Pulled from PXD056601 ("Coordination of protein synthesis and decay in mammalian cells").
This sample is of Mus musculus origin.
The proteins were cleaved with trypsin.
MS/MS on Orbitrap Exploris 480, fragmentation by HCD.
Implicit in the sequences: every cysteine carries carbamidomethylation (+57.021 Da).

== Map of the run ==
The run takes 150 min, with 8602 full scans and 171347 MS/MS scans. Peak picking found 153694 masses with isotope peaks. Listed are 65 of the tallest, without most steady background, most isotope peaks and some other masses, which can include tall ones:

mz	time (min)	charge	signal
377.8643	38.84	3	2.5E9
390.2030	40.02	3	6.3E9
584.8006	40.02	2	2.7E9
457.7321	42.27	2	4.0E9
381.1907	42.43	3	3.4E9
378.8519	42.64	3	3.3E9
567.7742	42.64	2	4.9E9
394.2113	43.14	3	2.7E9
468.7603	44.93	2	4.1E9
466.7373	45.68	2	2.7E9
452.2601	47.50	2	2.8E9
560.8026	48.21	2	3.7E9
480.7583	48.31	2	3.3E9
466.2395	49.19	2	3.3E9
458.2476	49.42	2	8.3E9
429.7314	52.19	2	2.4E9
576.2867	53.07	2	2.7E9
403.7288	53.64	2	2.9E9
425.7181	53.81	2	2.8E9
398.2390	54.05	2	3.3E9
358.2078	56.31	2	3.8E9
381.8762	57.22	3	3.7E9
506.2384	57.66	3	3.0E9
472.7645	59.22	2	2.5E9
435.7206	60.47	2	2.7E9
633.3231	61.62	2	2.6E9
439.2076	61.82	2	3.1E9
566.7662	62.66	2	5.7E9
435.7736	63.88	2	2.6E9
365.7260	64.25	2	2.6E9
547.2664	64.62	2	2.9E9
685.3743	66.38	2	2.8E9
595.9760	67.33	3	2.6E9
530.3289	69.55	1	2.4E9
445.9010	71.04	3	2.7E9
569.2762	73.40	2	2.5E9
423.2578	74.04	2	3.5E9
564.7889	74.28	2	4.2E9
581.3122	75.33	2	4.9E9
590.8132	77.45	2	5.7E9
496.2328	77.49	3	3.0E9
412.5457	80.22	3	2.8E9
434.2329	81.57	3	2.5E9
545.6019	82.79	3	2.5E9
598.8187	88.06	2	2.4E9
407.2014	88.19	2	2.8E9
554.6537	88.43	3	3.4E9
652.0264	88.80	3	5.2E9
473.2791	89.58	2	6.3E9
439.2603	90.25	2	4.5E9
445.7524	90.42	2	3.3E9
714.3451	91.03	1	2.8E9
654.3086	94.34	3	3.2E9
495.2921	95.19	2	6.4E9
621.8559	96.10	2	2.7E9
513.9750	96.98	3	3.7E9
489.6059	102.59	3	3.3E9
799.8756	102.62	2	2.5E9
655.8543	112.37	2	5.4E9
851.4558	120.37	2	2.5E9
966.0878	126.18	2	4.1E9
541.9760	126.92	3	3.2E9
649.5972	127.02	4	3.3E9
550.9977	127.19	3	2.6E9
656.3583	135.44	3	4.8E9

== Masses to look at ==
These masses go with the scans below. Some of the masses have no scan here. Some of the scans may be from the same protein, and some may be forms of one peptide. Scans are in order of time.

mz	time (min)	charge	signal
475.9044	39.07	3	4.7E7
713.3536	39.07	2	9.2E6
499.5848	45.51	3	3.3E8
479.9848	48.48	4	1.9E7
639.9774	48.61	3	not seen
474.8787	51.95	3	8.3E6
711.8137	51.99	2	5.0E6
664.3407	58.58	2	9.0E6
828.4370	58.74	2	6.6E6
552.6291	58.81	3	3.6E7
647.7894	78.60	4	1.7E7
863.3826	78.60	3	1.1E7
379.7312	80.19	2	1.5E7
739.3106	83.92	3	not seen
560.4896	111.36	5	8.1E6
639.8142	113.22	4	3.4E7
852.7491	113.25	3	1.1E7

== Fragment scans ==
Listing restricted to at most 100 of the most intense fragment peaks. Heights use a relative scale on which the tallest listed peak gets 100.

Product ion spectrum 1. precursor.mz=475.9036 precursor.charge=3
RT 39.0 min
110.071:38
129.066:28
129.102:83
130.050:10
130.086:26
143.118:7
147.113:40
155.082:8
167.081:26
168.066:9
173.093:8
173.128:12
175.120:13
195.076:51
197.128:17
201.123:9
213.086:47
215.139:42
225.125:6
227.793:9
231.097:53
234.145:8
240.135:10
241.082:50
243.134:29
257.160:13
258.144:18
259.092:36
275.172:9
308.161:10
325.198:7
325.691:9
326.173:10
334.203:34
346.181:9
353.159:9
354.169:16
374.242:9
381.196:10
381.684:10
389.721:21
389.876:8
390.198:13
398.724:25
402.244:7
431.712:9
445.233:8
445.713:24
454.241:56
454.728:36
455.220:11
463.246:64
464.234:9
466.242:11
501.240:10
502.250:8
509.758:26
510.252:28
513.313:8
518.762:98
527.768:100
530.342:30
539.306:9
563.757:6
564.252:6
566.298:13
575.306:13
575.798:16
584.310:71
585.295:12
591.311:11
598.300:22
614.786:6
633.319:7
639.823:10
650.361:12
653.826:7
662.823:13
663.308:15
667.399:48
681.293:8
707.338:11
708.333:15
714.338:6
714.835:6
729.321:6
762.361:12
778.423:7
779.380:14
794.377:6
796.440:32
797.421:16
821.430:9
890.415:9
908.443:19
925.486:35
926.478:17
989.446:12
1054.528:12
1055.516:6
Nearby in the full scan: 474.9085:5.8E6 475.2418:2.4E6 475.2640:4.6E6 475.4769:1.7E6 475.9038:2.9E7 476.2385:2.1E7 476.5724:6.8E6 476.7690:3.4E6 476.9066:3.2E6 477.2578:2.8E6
Putative peptide: EELEEEHRVQK (prob. 0.99)
Fragment matches:
147.113: y1
275.172: y2
374.242: y3
530.342: y4
667.399: y5
334.203: y5^2
796.440: y6
398.724: y6^2
925.486: y7
463.246: y7^2
1054.528: y8
527.768: y8^2
584.310: y9^2
389.876: y9^3
259.092: b2
129.102: y1-H2O
130.086: y1-NH3
258.144: y2-NH3
513.313: y4-NH3
257.160: y4-NH3^2
325.691: y5-NH3^2
389.721: y6-H2O^2
454.241: y7-H2O^2
454.728: y7-NH3^2
518.762: y8-H2O^2
575.306: y9-H2O^2
575.798: y9-NH3^2
639.823: y10-H2O^2
241.082: b2-H2O
354.169: b3-H2O
231.097: a2
215.139: internal EL-CO
225.125: internal EL-H2O
243.134: internal EL
110.071: H immonium

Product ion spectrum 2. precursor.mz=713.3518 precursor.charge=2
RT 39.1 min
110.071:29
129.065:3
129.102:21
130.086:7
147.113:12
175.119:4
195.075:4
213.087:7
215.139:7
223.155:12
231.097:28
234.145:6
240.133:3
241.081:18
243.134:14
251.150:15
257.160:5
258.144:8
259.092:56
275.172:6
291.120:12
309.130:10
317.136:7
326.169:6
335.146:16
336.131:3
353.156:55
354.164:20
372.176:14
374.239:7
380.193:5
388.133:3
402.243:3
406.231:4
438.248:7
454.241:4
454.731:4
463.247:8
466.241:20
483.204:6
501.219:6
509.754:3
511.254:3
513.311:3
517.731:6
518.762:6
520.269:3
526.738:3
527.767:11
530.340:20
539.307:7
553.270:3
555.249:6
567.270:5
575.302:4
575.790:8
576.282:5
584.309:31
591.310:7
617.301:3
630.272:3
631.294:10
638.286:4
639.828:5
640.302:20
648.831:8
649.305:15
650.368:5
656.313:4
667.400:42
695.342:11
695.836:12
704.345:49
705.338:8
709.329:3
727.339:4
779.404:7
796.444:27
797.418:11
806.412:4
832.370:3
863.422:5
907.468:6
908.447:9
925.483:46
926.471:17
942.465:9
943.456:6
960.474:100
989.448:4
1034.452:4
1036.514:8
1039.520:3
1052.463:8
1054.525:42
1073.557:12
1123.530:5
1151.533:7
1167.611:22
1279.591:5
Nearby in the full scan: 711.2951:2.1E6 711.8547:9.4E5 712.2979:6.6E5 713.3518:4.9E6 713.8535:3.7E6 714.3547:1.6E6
Same neutral mass as scan 1, at another charge and at about the same time. Shared peaks include scan 1's y4, y5, y6, y7, y7^2, y8, y8^2 and y9^2.
Putative peptide: EELEEEHRVQK (prob. 0.99)
Fragment matches:
147.113: y1
275.172: y2
374.239: y3
530.340: y4
667.400: y5
796.444: y6
925.483: y7
463.247: y7^2
1054.525: y8
527.767: y8^2
1167.611: y9
584.309: y9^2
648.831: y10^2
259.092: b2
372.176: b3
501.219: b4
1052.463: b8
526.738: b8^2
1151.533: b9
1279.591: b10
640.302: b10^2
129.102: y1-H2O
130.086: y1-NH3
257.160: y2-H2O
258.144: y2-NH3
513.311: y4-NH3
650.368: y5-NH3
907.468: y7-H2O
454.241: y7-H2O^2
454.731: y7-NH3^2
1036.514: y8-H2O
518.762: y8-H2O^2
575.302: y9-H2O^2
639.828: y10-H2O^2
241.081: b2-H2O
354.164: b3-H2O
483.204: b4-H2O
1034.452: b8-H2O
517.731: b8-H2O^2
567.270: b9-H2O^2
631.294: b10-H2O^2
231.097: a2
1123.530: a9
704.345: prec-H2O^2
215.139: internal EL-CO
243.134: internal EL
388.133: internal EEE
110.071: H immonium

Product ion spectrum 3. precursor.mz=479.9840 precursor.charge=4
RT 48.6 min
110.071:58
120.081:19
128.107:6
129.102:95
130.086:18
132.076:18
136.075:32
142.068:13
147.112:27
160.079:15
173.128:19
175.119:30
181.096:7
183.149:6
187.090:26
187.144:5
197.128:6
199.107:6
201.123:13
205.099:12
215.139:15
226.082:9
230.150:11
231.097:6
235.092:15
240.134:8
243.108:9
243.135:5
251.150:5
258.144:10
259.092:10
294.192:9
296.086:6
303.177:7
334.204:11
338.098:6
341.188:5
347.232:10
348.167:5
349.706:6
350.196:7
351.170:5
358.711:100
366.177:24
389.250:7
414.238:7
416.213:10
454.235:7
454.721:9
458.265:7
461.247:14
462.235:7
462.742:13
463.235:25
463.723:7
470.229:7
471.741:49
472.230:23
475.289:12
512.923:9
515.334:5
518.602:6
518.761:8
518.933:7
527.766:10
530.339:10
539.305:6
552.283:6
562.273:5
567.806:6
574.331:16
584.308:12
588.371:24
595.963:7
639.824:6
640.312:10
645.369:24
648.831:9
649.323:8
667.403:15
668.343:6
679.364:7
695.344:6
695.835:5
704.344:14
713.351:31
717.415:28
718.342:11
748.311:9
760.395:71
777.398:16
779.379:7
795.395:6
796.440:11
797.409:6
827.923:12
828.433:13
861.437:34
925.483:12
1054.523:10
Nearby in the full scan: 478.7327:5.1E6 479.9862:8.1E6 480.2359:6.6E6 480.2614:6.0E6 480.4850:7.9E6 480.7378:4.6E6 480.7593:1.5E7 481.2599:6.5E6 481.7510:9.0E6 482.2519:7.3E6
Relative to scan 2, this peptide measures about 491.22 Da heavier. Shared peaks include scan 2's y4, y5, y6, y7, y8, y8^2, y9^2 and y10^2.
Putative peptide: MMTKEELEEEHRVQK (prob. 0.99)
Fragment matches:
147.112: y1
530.339: y4
667.403: y5
334.204: y5^2
796.440: y6
925.483: y7
1054.523: y8
527.766: y8^2
584.308: y9^2
648.831: y10^2
713.351: y11^2
777.398: y12^2
518.602: y12^3
827.923: y13^2
552.283: y13^3
595.963: y14^3
129.102: y1-H2O
130.086: y1-NH3
258.144: y2-NH3
454.235: y7-H2O^2
518.761: y8-H2O^2
639.824: y10-H2O^2
640.312: y10-NH3^2
704.344: y11-H2O^2
235.092: a2
110.071: H immonium
518.933: y12^3 isotope
Likely interfering peptide: VTDALNATR/2 at m/z 480.76, with y1 175.119, b2 201.123, y4 461.247, y5 574.331, y6 645.369, y7 760.395, y8 861.437

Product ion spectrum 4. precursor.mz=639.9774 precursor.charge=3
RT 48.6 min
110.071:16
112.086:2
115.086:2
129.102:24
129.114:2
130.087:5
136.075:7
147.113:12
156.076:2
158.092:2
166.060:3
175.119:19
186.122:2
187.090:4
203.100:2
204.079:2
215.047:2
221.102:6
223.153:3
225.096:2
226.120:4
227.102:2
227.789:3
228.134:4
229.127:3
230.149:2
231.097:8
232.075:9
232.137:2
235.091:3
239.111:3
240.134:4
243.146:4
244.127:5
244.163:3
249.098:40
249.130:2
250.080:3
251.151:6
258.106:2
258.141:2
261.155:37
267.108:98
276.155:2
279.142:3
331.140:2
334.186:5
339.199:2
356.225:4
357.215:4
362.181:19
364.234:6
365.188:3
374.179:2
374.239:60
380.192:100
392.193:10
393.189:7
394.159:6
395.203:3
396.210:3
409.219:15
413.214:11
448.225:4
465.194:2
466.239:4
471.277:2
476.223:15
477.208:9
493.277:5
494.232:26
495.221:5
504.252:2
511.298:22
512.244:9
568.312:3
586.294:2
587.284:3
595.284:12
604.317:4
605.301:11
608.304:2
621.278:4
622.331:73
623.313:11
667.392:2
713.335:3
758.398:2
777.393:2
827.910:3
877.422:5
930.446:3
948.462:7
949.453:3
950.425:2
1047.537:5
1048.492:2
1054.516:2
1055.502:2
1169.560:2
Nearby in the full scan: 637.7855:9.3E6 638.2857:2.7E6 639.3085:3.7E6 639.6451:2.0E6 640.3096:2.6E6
Putative peptide: MMTKEELEEEHRVQK picked at isotope +1 (prob. 0.50)
Fragment matches:
147.113: y1
374.239: y3
667.392: y5
1054.516: y8
713.335: y11^2
777.393: y12^2
827.910: y13^2
621.278: b5
129.102: y1-H2O
130.087: y1-NH3
258.141: y2-NH3
356.225: y3-H2O
357.215: y3-NH3
235.091: a2
110.071: H immonium
112.086: R-NH3 immonium
129.114: R immonium

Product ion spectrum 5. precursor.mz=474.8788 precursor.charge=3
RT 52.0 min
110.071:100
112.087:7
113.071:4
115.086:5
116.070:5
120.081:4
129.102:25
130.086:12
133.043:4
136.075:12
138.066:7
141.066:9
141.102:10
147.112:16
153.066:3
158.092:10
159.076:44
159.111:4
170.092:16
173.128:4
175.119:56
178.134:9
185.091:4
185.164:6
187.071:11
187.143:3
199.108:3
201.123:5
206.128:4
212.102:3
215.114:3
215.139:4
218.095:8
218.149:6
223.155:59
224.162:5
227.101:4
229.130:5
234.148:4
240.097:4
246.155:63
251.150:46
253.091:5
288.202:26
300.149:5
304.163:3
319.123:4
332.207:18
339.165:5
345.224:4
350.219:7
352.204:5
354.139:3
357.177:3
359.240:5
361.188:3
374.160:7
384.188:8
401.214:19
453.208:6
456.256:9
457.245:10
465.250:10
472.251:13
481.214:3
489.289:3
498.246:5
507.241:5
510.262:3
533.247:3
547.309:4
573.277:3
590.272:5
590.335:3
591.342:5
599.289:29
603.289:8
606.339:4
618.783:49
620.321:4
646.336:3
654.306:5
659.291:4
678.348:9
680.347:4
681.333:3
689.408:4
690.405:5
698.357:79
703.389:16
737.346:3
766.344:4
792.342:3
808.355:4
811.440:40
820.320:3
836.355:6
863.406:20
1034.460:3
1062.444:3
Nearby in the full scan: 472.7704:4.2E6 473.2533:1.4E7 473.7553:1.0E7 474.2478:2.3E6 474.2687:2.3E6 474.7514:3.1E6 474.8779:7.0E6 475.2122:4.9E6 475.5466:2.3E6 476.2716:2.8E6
Putative peptide: DAGCRPYMAPER (prob. 0.99)
Fragment matches:
175.119: y1
304.163: y2
401.214: y3
472.251: y4
603.289: y5
863.406: y7
510.262: y8^2
590.272: y9^2
618.783: y10^2
654.306: y11^2
187.071: b2
158.092: y1-NH3
384.188: y3-NH3
159.076: a2
374.160: internal GCR
112.087: R-NH3 immonium
133.043: C(cam) immonium
136.075: Y immonium

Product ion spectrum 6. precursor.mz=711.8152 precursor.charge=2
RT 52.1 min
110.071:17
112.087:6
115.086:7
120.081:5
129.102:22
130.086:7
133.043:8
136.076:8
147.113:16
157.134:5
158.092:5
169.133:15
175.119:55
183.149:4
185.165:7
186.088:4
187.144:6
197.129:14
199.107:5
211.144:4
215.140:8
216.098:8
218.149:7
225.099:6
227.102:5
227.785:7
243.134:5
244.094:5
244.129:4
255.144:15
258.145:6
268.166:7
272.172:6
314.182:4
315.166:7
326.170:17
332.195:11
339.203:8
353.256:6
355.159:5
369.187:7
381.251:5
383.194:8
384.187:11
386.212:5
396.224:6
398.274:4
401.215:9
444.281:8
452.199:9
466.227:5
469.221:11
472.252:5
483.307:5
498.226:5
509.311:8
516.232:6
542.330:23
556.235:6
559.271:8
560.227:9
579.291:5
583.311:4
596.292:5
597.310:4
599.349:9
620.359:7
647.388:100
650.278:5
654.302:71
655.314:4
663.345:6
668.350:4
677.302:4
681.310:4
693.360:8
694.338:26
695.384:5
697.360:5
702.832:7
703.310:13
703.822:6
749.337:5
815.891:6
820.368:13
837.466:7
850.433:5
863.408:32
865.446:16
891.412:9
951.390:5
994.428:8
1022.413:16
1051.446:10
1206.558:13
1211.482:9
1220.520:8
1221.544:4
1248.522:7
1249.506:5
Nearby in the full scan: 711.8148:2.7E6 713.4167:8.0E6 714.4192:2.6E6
Same neutral mass as scan 5, at another charge and at about the same time. Shared peaks include that scan's y1, y3, y4, y7 and y11^2.
Putative peptide: DAGCRPYMAPER (prob. 0.99)
Fragment matches:
175.119: y1
401.215: y3
472.252: y4
863.408: y7
654.302: y11^2
244.094: b3
560.227: b5
951.390: b8
1022.413: b9
1248.522: b11
158.092: y1-NH3
384.187: y3-NH3
749.337: y6-NH3
216.098: a3
994.428: a9
1220.520: a11
703.310: prec-NH3^2
112.087: R-NH3 immonium
133.043: C(cam) immonium
136.076: Y immonium

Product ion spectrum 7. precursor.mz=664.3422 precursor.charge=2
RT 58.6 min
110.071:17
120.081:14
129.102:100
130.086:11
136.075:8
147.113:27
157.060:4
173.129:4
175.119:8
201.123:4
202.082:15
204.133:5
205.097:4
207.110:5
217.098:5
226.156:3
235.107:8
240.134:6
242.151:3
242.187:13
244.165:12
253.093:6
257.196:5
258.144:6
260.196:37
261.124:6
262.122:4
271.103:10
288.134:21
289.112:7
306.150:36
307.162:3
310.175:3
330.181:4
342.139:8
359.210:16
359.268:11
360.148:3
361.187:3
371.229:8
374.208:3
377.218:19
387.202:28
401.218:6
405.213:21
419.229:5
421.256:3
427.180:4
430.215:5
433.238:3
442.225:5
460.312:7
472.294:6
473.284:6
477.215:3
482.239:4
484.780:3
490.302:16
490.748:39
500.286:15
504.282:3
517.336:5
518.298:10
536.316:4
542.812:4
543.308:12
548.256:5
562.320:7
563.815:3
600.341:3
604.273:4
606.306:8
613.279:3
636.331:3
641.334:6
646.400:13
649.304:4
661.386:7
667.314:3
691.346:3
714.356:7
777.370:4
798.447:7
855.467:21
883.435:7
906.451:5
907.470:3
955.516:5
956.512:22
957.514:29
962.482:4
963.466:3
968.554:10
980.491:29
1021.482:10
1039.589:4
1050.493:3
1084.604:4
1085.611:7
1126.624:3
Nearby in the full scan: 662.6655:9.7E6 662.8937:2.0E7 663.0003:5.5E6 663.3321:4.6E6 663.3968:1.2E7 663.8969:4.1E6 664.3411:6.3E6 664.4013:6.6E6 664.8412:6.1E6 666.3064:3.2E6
Putative peptide: FSLPGGQHATQGK (prob. 0.99)
Fragment matches:
147.113: y1
204.133: y2
433.238: y4
504.282: y5
641.334: y6
883.435: y9
442.225: y9^2
980.491: y10
490.748: y10^2
235.107: b2
129.102: y1-H2O
130.086: y1-NH3
962.482: y10-H2O
963.466: y10-NH3
482.239: y10-NH3^2
217.098: b2-H2O
330.181: b3-H2O
207.110: a2
548.256: internal PGGQHA
110.071: H immonium
120.081: F immonium

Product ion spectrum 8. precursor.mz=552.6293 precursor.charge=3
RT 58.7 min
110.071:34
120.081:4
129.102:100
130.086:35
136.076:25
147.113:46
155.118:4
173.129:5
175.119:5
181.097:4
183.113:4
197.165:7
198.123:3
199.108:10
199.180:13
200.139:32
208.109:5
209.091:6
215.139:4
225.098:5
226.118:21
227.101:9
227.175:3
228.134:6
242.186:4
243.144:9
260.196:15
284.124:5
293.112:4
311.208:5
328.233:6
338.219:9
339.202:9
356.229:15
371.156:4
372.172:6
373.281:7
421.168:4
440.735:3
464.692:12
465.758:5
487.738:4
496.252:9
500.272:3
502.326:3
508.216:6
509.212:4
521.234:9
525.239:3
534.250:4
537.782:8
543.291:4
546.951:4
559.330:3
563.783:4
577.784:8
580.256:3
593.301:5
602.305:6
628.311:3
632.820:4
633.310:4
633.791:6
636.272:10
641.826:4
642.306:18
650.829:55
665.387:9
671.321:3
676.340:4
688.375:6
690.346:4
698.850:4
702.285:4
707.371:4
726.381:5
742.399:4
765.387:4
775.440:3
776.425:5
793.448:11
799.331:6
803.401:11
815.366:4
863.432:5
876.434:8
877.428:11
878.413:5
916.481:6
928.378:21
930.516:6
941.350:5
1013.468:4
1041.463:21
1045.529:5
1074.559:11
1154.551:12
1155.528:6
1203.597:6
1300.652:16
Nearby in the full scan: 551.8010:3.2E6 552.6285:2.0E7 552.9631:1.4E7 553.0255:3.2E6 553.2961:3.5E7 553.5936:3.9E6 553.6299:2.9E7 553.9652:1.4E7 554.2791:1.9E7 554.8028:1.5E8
Putative peptide: KNIPEGSHQYELLK (prob. 0.99)
Fragment matches:
147.113: y1
260.196: y2
373.281: y3
502.326: y4
665.387: y5
793.448: y6
930.516: y7
465.758: y7^2
1074.559: y9
537.782: y9^2
1203.597: y10
602.305: y10^2
1300.652: y11
650.829: y11^2
707.371: y12^2
243.144: b2
356.229: b3
726.381: b7
863.432: b8
496.252: b9^2
1154.551: b10
577.784: b10^2
642.306: b11^2
698.850: b12^2
129.102: y1-H2O
130.086: y1-NH3
775.440: y6-H2O
776.425: y6-NH3
500.272: y8-H2O^2
593.301: y10-H2O^2
641.826: y11-H2O^2
226.118: b2-NH3
338.219: b3-H2O
339.202: b3-NH3
487.738: b9-NH3^2
633.791: b11-NH3^2
328.233: a3
546.951: prec-NH3^3
199.108: internal PE-CO
199.180: internal LL-CO
200.139: internal NI-CO
209.091: internal PE-H2O
225.098: internal SH
227.101: internal PE
227.175: internal LL
228.134: internal NI
284.124: internal PEG
293.112: internal YE
371.156: internal PEGS
508.216: internal PEGSH
636.272: internal PEGSHQ
110.071: H immonium
136.076: Y immonium
Likely interfering peptide: KLEELELDEQQRK/3 at m/z 553.30, with b2 242.186, y4 559.330, y5 688.375, b6 742.399, y6 803.401, y7 916.481, y8 1045.529

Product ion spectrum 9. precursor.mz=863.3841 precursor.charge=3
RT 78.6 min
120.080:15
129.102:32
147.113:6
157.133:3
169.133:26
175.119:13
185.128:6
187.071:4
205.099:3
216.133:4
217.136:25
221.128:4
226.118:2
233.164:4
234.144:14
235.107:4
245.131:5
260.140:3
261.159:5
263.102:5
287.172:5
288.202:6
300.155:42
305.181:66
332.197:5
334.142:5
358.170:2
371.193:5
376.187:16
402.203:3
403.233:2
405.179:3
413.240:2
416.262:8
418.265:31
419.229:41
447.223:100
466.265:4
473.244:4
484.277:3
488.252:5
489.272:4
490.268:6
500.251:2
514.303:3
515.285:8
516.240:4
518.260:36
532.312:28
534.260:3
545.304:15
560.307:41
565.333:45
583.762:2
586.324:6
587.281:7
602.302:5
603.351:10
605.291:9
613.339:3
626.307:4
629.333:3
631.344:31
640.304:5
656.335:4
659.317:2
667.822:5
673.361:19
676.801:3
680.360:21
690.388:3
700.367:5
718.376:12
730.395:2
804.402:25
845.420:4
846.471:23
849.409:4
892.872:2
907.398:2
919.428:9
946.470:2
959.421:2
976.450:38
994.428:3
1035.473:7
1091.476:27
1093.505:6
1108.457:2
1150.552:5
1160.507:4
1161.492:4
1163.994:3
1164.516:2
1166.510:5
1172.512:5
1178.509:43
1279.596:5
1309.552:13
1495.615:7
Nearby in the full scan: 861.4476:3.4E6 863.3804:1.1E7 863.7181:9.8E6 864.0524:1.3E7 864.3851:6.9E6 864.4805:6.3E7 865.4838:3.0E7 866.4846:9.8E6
Putative peptide: LMKDNKDTFGEMSDGDMQEQLR (prob. 0.99)
Fragment matches:
175.119: y1
288.202: y2
416.262: y3
545.304: y4
673.361: y5
804.402: y6
919.428: y7
976.450: y8
1091.476: y9
1178.509: y10
1309.552: y11
1495.615: y13
1108.457: y19^2
1172.512: y20^2
245.131: b2
488.252: b4
730.395: b6
845.420: b7
946.470: b8
1150.552: b10
1279.596: b11
640.304: b11^2
892.872: b16^2
656.335: y5-NH3
959.421: y8-NH3
1160.507: y10-H2O
1161.492: y10-NH3
1163.994: y20-NH3^2
217.136: a2
334.142: internal FGE
358.170: internal KDN
371.193: internal EQL
120.080: F immonium

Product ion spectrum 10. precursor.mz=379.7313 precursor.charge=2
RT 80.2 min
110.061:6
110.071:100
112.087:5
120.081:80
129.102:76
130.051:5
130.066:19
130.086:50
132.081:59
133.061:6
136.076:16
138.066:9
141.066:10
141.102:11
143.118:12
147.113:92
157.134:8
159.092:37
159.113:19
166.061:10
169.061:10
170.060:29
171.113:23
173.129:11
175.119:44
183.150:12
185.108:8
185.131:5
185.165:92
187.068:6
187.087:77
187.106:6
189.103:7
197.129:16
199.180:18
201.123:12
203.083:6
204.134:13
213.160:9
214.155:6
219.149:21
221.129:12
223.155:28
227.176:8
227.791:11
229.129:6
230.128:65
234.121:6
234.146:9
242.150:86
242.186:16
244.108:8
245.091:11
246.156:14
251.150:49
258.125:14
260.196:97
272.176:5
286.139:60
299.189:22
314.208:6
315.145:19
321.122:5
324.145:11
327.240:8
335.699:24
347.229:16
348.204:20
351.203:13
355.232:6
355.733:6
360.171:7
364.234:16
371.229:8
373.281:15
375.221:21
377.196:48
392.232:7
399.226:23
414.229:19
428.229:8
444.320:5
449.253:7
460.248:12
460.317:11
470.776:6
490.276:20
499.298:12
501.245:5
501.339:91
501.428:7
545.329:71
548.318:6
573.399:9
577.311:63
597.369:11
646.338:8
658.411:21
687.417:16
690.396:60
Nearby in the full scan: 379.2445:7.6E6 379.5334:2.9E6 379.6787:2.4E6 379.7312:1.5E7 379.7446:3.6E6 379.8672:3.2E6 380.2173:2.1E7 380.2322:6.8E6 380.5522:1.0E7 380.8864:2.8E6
Putative peptide: AWGALIK (prob. 0.99)
Fragment matches:
147.113: y1
260.196: y2
373.281: y3
444.320: y4
501.339: y5
687.417: y6
258.125: b2
315.145: b3
129.102: y1-H2O
130.086: y1-NH3
242.186: y2-H2O
335.699: y6-NH3^2
230.128: a2
242.150: internal GAL
355.232: internal GALI
428.229: internal WGAL
159.092: W immonium

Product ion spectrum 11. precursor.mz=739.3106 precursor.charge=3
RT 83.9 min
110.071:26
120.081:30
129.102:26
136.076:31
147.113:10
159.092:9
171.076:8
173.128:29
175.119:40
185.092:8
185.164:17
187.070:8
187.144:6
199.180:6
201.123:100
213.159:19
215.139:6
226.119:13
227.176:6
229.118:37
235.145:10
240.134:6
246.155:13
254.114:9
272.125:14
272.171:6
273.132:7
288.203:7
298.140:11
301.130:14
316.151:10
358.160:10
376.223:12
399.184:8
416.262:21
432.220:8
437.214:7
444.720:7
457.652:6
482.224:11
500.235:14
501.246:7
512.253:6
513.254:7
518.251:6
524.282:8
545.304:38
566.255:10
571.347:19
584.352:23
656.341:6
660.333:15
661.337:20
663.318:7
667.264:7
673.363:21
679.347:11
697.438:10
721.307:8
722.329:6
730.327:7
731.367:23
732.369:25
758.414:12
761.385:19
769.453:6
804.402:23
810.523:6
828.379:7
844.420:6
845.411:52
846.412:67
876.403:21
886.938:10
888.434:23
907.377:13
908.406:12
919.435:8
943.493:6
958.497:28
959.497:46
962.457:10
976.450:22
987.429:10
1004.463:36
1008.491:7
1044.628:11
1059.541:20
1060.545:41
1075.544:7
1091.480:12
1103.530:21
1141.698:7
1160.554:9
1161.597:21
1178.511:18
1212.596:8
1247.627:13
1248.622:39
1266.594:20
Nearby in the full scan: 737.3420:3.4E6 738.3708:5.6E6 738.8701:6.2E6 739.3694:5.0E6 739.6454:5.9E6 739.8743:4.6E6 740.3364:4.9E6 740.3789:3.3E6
Relative to scan 9, the neutral mass is about 372.22 Da lighter. Shared peaks include that scan's y3, y4, y5, y6, y7, y8, y9 and y10. Moved by the same mass: that scan's b11 to 907.377 (b8 here).
Putative peptide: DNKDTFGEMSDGDMQEQLR (prob. 0.99)
Fragment matches:
175.119: y1
288.203: y2
416.262: y3
545.304: y4
673.363: y5
804.402: y6
919.435: y7
976.450: y8
1091.480: y9
1178.511: y10
907.377: b8
656.341: y5-NH3
171.076: b3-NH3^2
120.081: F immonium

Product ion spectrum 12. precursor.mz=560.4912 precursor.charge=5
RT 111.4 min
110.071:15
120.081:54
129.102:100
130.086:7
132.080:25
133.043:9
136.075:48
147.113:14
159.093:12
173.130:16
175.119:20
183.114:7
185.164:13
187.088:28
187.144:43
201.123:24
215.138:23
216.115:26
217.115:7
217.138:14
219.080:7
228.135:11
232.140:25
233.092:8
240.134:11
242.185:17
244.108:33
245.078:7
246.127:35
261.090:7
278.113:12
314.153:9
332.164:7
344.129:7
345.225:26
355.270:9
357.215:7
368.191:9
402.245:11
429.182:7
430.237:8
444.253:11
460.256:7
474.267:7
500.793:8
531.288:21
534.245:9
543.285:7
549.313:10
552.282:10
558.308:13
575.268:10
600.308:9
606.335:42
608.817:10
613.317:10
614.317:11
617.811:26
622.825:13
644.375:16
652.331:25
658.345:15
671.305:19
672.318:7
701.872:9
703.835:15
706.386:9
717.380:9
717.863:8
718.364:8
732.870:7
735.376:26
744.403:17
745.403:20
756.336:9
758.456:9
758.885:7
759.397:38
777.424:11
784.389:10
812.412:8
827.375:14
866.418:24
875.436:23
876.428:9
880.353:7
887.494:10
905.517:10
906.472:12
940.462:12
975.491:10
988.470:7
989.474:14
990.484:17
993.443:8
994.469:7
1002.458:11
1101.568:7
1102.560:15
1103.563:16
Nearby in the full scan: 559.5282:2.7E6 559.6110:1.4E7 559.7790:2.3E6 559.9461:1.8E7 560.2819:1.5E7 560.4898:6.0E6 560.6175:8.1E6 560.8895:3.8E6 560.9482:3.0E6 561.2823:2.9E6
Putative peptide: LKISPEQHWDFTAEDLKDLGEIGR picked at isotope +1 (prob. 0.99)
Fragment matches:
175.119: y1
232.140: y2
345.225: y3
474.267: y4
531.288: y5
644.375: y6
759.397: y7
887.494: y8
444.253: y8^2
500.793: y9^2
558.308: y10^2
622.825: y11^2
658.345: y12^2
242.185: b2
355.270: b3
617.811: b10^2
614.317: y11-NH3^2
1102.560: b9-NH3
732.870: b12-H2O^2
357.215: internal DLK
110.071: H immonium
120.081: F immonium
159.093: W immonium
1103.563: b9-NH3 isotope

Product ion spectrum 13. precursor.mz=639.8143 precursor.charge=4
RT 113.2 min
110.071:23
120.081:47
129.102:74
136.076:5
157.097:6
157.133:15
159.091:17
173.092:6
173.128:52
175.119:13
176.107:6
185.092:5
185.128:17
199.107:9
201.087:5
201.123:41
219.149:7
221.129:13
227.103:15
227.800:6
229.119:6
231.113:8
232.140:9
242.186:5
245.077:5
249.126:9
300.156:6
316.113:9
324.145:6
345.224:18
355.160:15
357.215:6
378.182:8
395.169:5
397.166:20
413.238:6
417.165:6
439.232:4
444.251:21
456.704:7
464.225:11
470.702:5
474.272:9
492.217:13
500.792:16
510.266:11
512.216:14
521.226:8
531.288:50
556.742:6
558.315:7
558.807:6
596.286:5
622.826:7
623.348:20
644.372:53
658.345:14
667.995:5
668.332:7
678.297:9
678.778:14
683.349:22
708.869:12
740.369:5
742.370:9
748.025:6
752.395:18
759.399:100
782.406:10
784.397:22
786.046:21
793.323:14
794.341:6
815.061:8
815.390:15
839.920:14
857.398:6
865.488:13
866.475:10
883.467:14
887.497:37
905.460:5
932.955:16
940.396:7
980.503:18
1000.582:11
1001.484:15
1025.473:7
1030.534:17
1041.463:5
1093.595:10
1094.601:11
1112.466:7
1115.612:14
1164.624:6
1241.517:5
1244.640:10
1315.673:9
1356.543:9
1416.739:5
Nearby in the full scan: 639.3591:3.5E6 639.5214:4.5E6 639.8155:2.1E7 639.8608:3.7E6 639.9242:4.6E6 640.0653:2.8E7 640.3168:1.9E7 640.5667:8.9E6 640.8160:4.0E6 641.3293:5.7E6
Putative peptide: ISPEQHWDFTAEDLKDLGEIGR (prob. 0.99)
Fragment matches:
175.119: y1
232.140: y2
345.224: y3
474.272: y4
531.288: y5
644.372: y6
759.399: y7
887.497: y8
444.251: y8^2
1000.582: y9
500.792: y9^2
1115.612: y10
1244.640: y11
622.826: y11^2
1315.673: y12
658.345: y12^2
439.232: y12^3
1416.739: y13
708.869: y13^2
782.406: y14^2
839.920: y15^2
932.955: y16^2
1001.484: y17^2
667.995: y17^3
786.046: y20^3
815.061: y21^3
201.123: b2
742.370: y7-NH3
173.128: a2
157.097: internal SP-CO
173.092: internal TA
185.092: internal SP
199.107: internal PE-CO
201.087: internal AE
221.129: internal FT-CO
227.103: internal PE
229.119: internal DL
231.113: internal FT-H2O
242.186: internal LK
245.077: internal ED
249.126: internal FT
300.156: internal LGE
316.113: internal AED
324.145: internal HW
355.160: internal PEQ
357.215: internal DLK
395.169: internal EQH
492.217: internal PEQH
678.297: internal PEQHW
793.323: internal PEQHWD
110.071: H immonium
120.081: F immonium
159.091: W immonium
668.332: y17^3 isotope
815.390: y21^3 isotope
Likely interfering peptide: LALDIEIATYR/2 at m/z 639.35, with b2 185.128, b4 413.238, y4 510.266, y5 623.348, y6 752.395, y8 980.503, y9 1093.595, y10 1164.624

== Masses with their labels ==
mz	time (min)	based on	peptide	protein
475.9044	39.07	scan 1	EELEEEHRVQK	Mxra7
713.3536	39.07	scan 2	EELEEEHRVQK	Mxra7
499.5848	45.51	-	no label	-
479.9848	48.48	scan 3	MMTKEELEEEHRVQK	Mxra7
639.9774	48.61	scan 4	MMTKEELEEEHRVQK picked at isotope +1 (only a guess)	Mxra7, if the peptide is right
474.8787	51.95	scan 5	DAGCRPYMAPER	Map2k4
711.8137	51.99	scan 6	DAGCRPYMAPER	Map2k4
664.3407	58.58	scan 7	FSLPGGQHATQGK	Lmf1
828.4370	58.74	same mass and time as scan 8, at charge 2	KNIPEGSHQYELLK	Mob1a (or a close relative)
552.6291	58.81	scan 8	KNIPEGSHQYELLK	Mob1a (or a close relative)
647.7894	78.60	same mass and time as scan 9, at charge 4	LMKDNKDTFGEMSDGDMQEQLR	Mxra7
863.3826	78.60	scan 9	LMKDNKDTFGEMSDGDMQEQLR	Mxra7
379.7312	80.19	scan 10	AWGALIK	Ncbp3
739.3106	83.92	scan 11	DNKDTFGEMSDGDMQEQLR	Mxra7
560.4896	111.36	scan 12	LKISPEQHWDFTAEDLKDLGEIGR picked at isotope +1	Map2k4
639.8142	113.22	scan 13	ISPEQHWDFTAEDLKDLGEIGR	Map2k4
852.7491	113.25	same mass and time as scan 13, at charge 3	ISPEQHWDFTAEDLKDLGEIGR	Map2k4

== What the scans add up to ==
- Scans 1, 2, 3, 9 and 11: 4 peptides of Matrix-remodeling-associated protein 7 (Mxra7, Q9CZH7). These scans cover residues 130-144 and 153-174 of its 178 residues. Scan 4 may belong here too.
- Scans 5, 6, 12 and 13: 3 peptides of Dual specificity mitogen-activated protein kinase kinase 4 (Map2k4, P47809). These scans cover residues 85-108 and 261-272 of its 397 residues.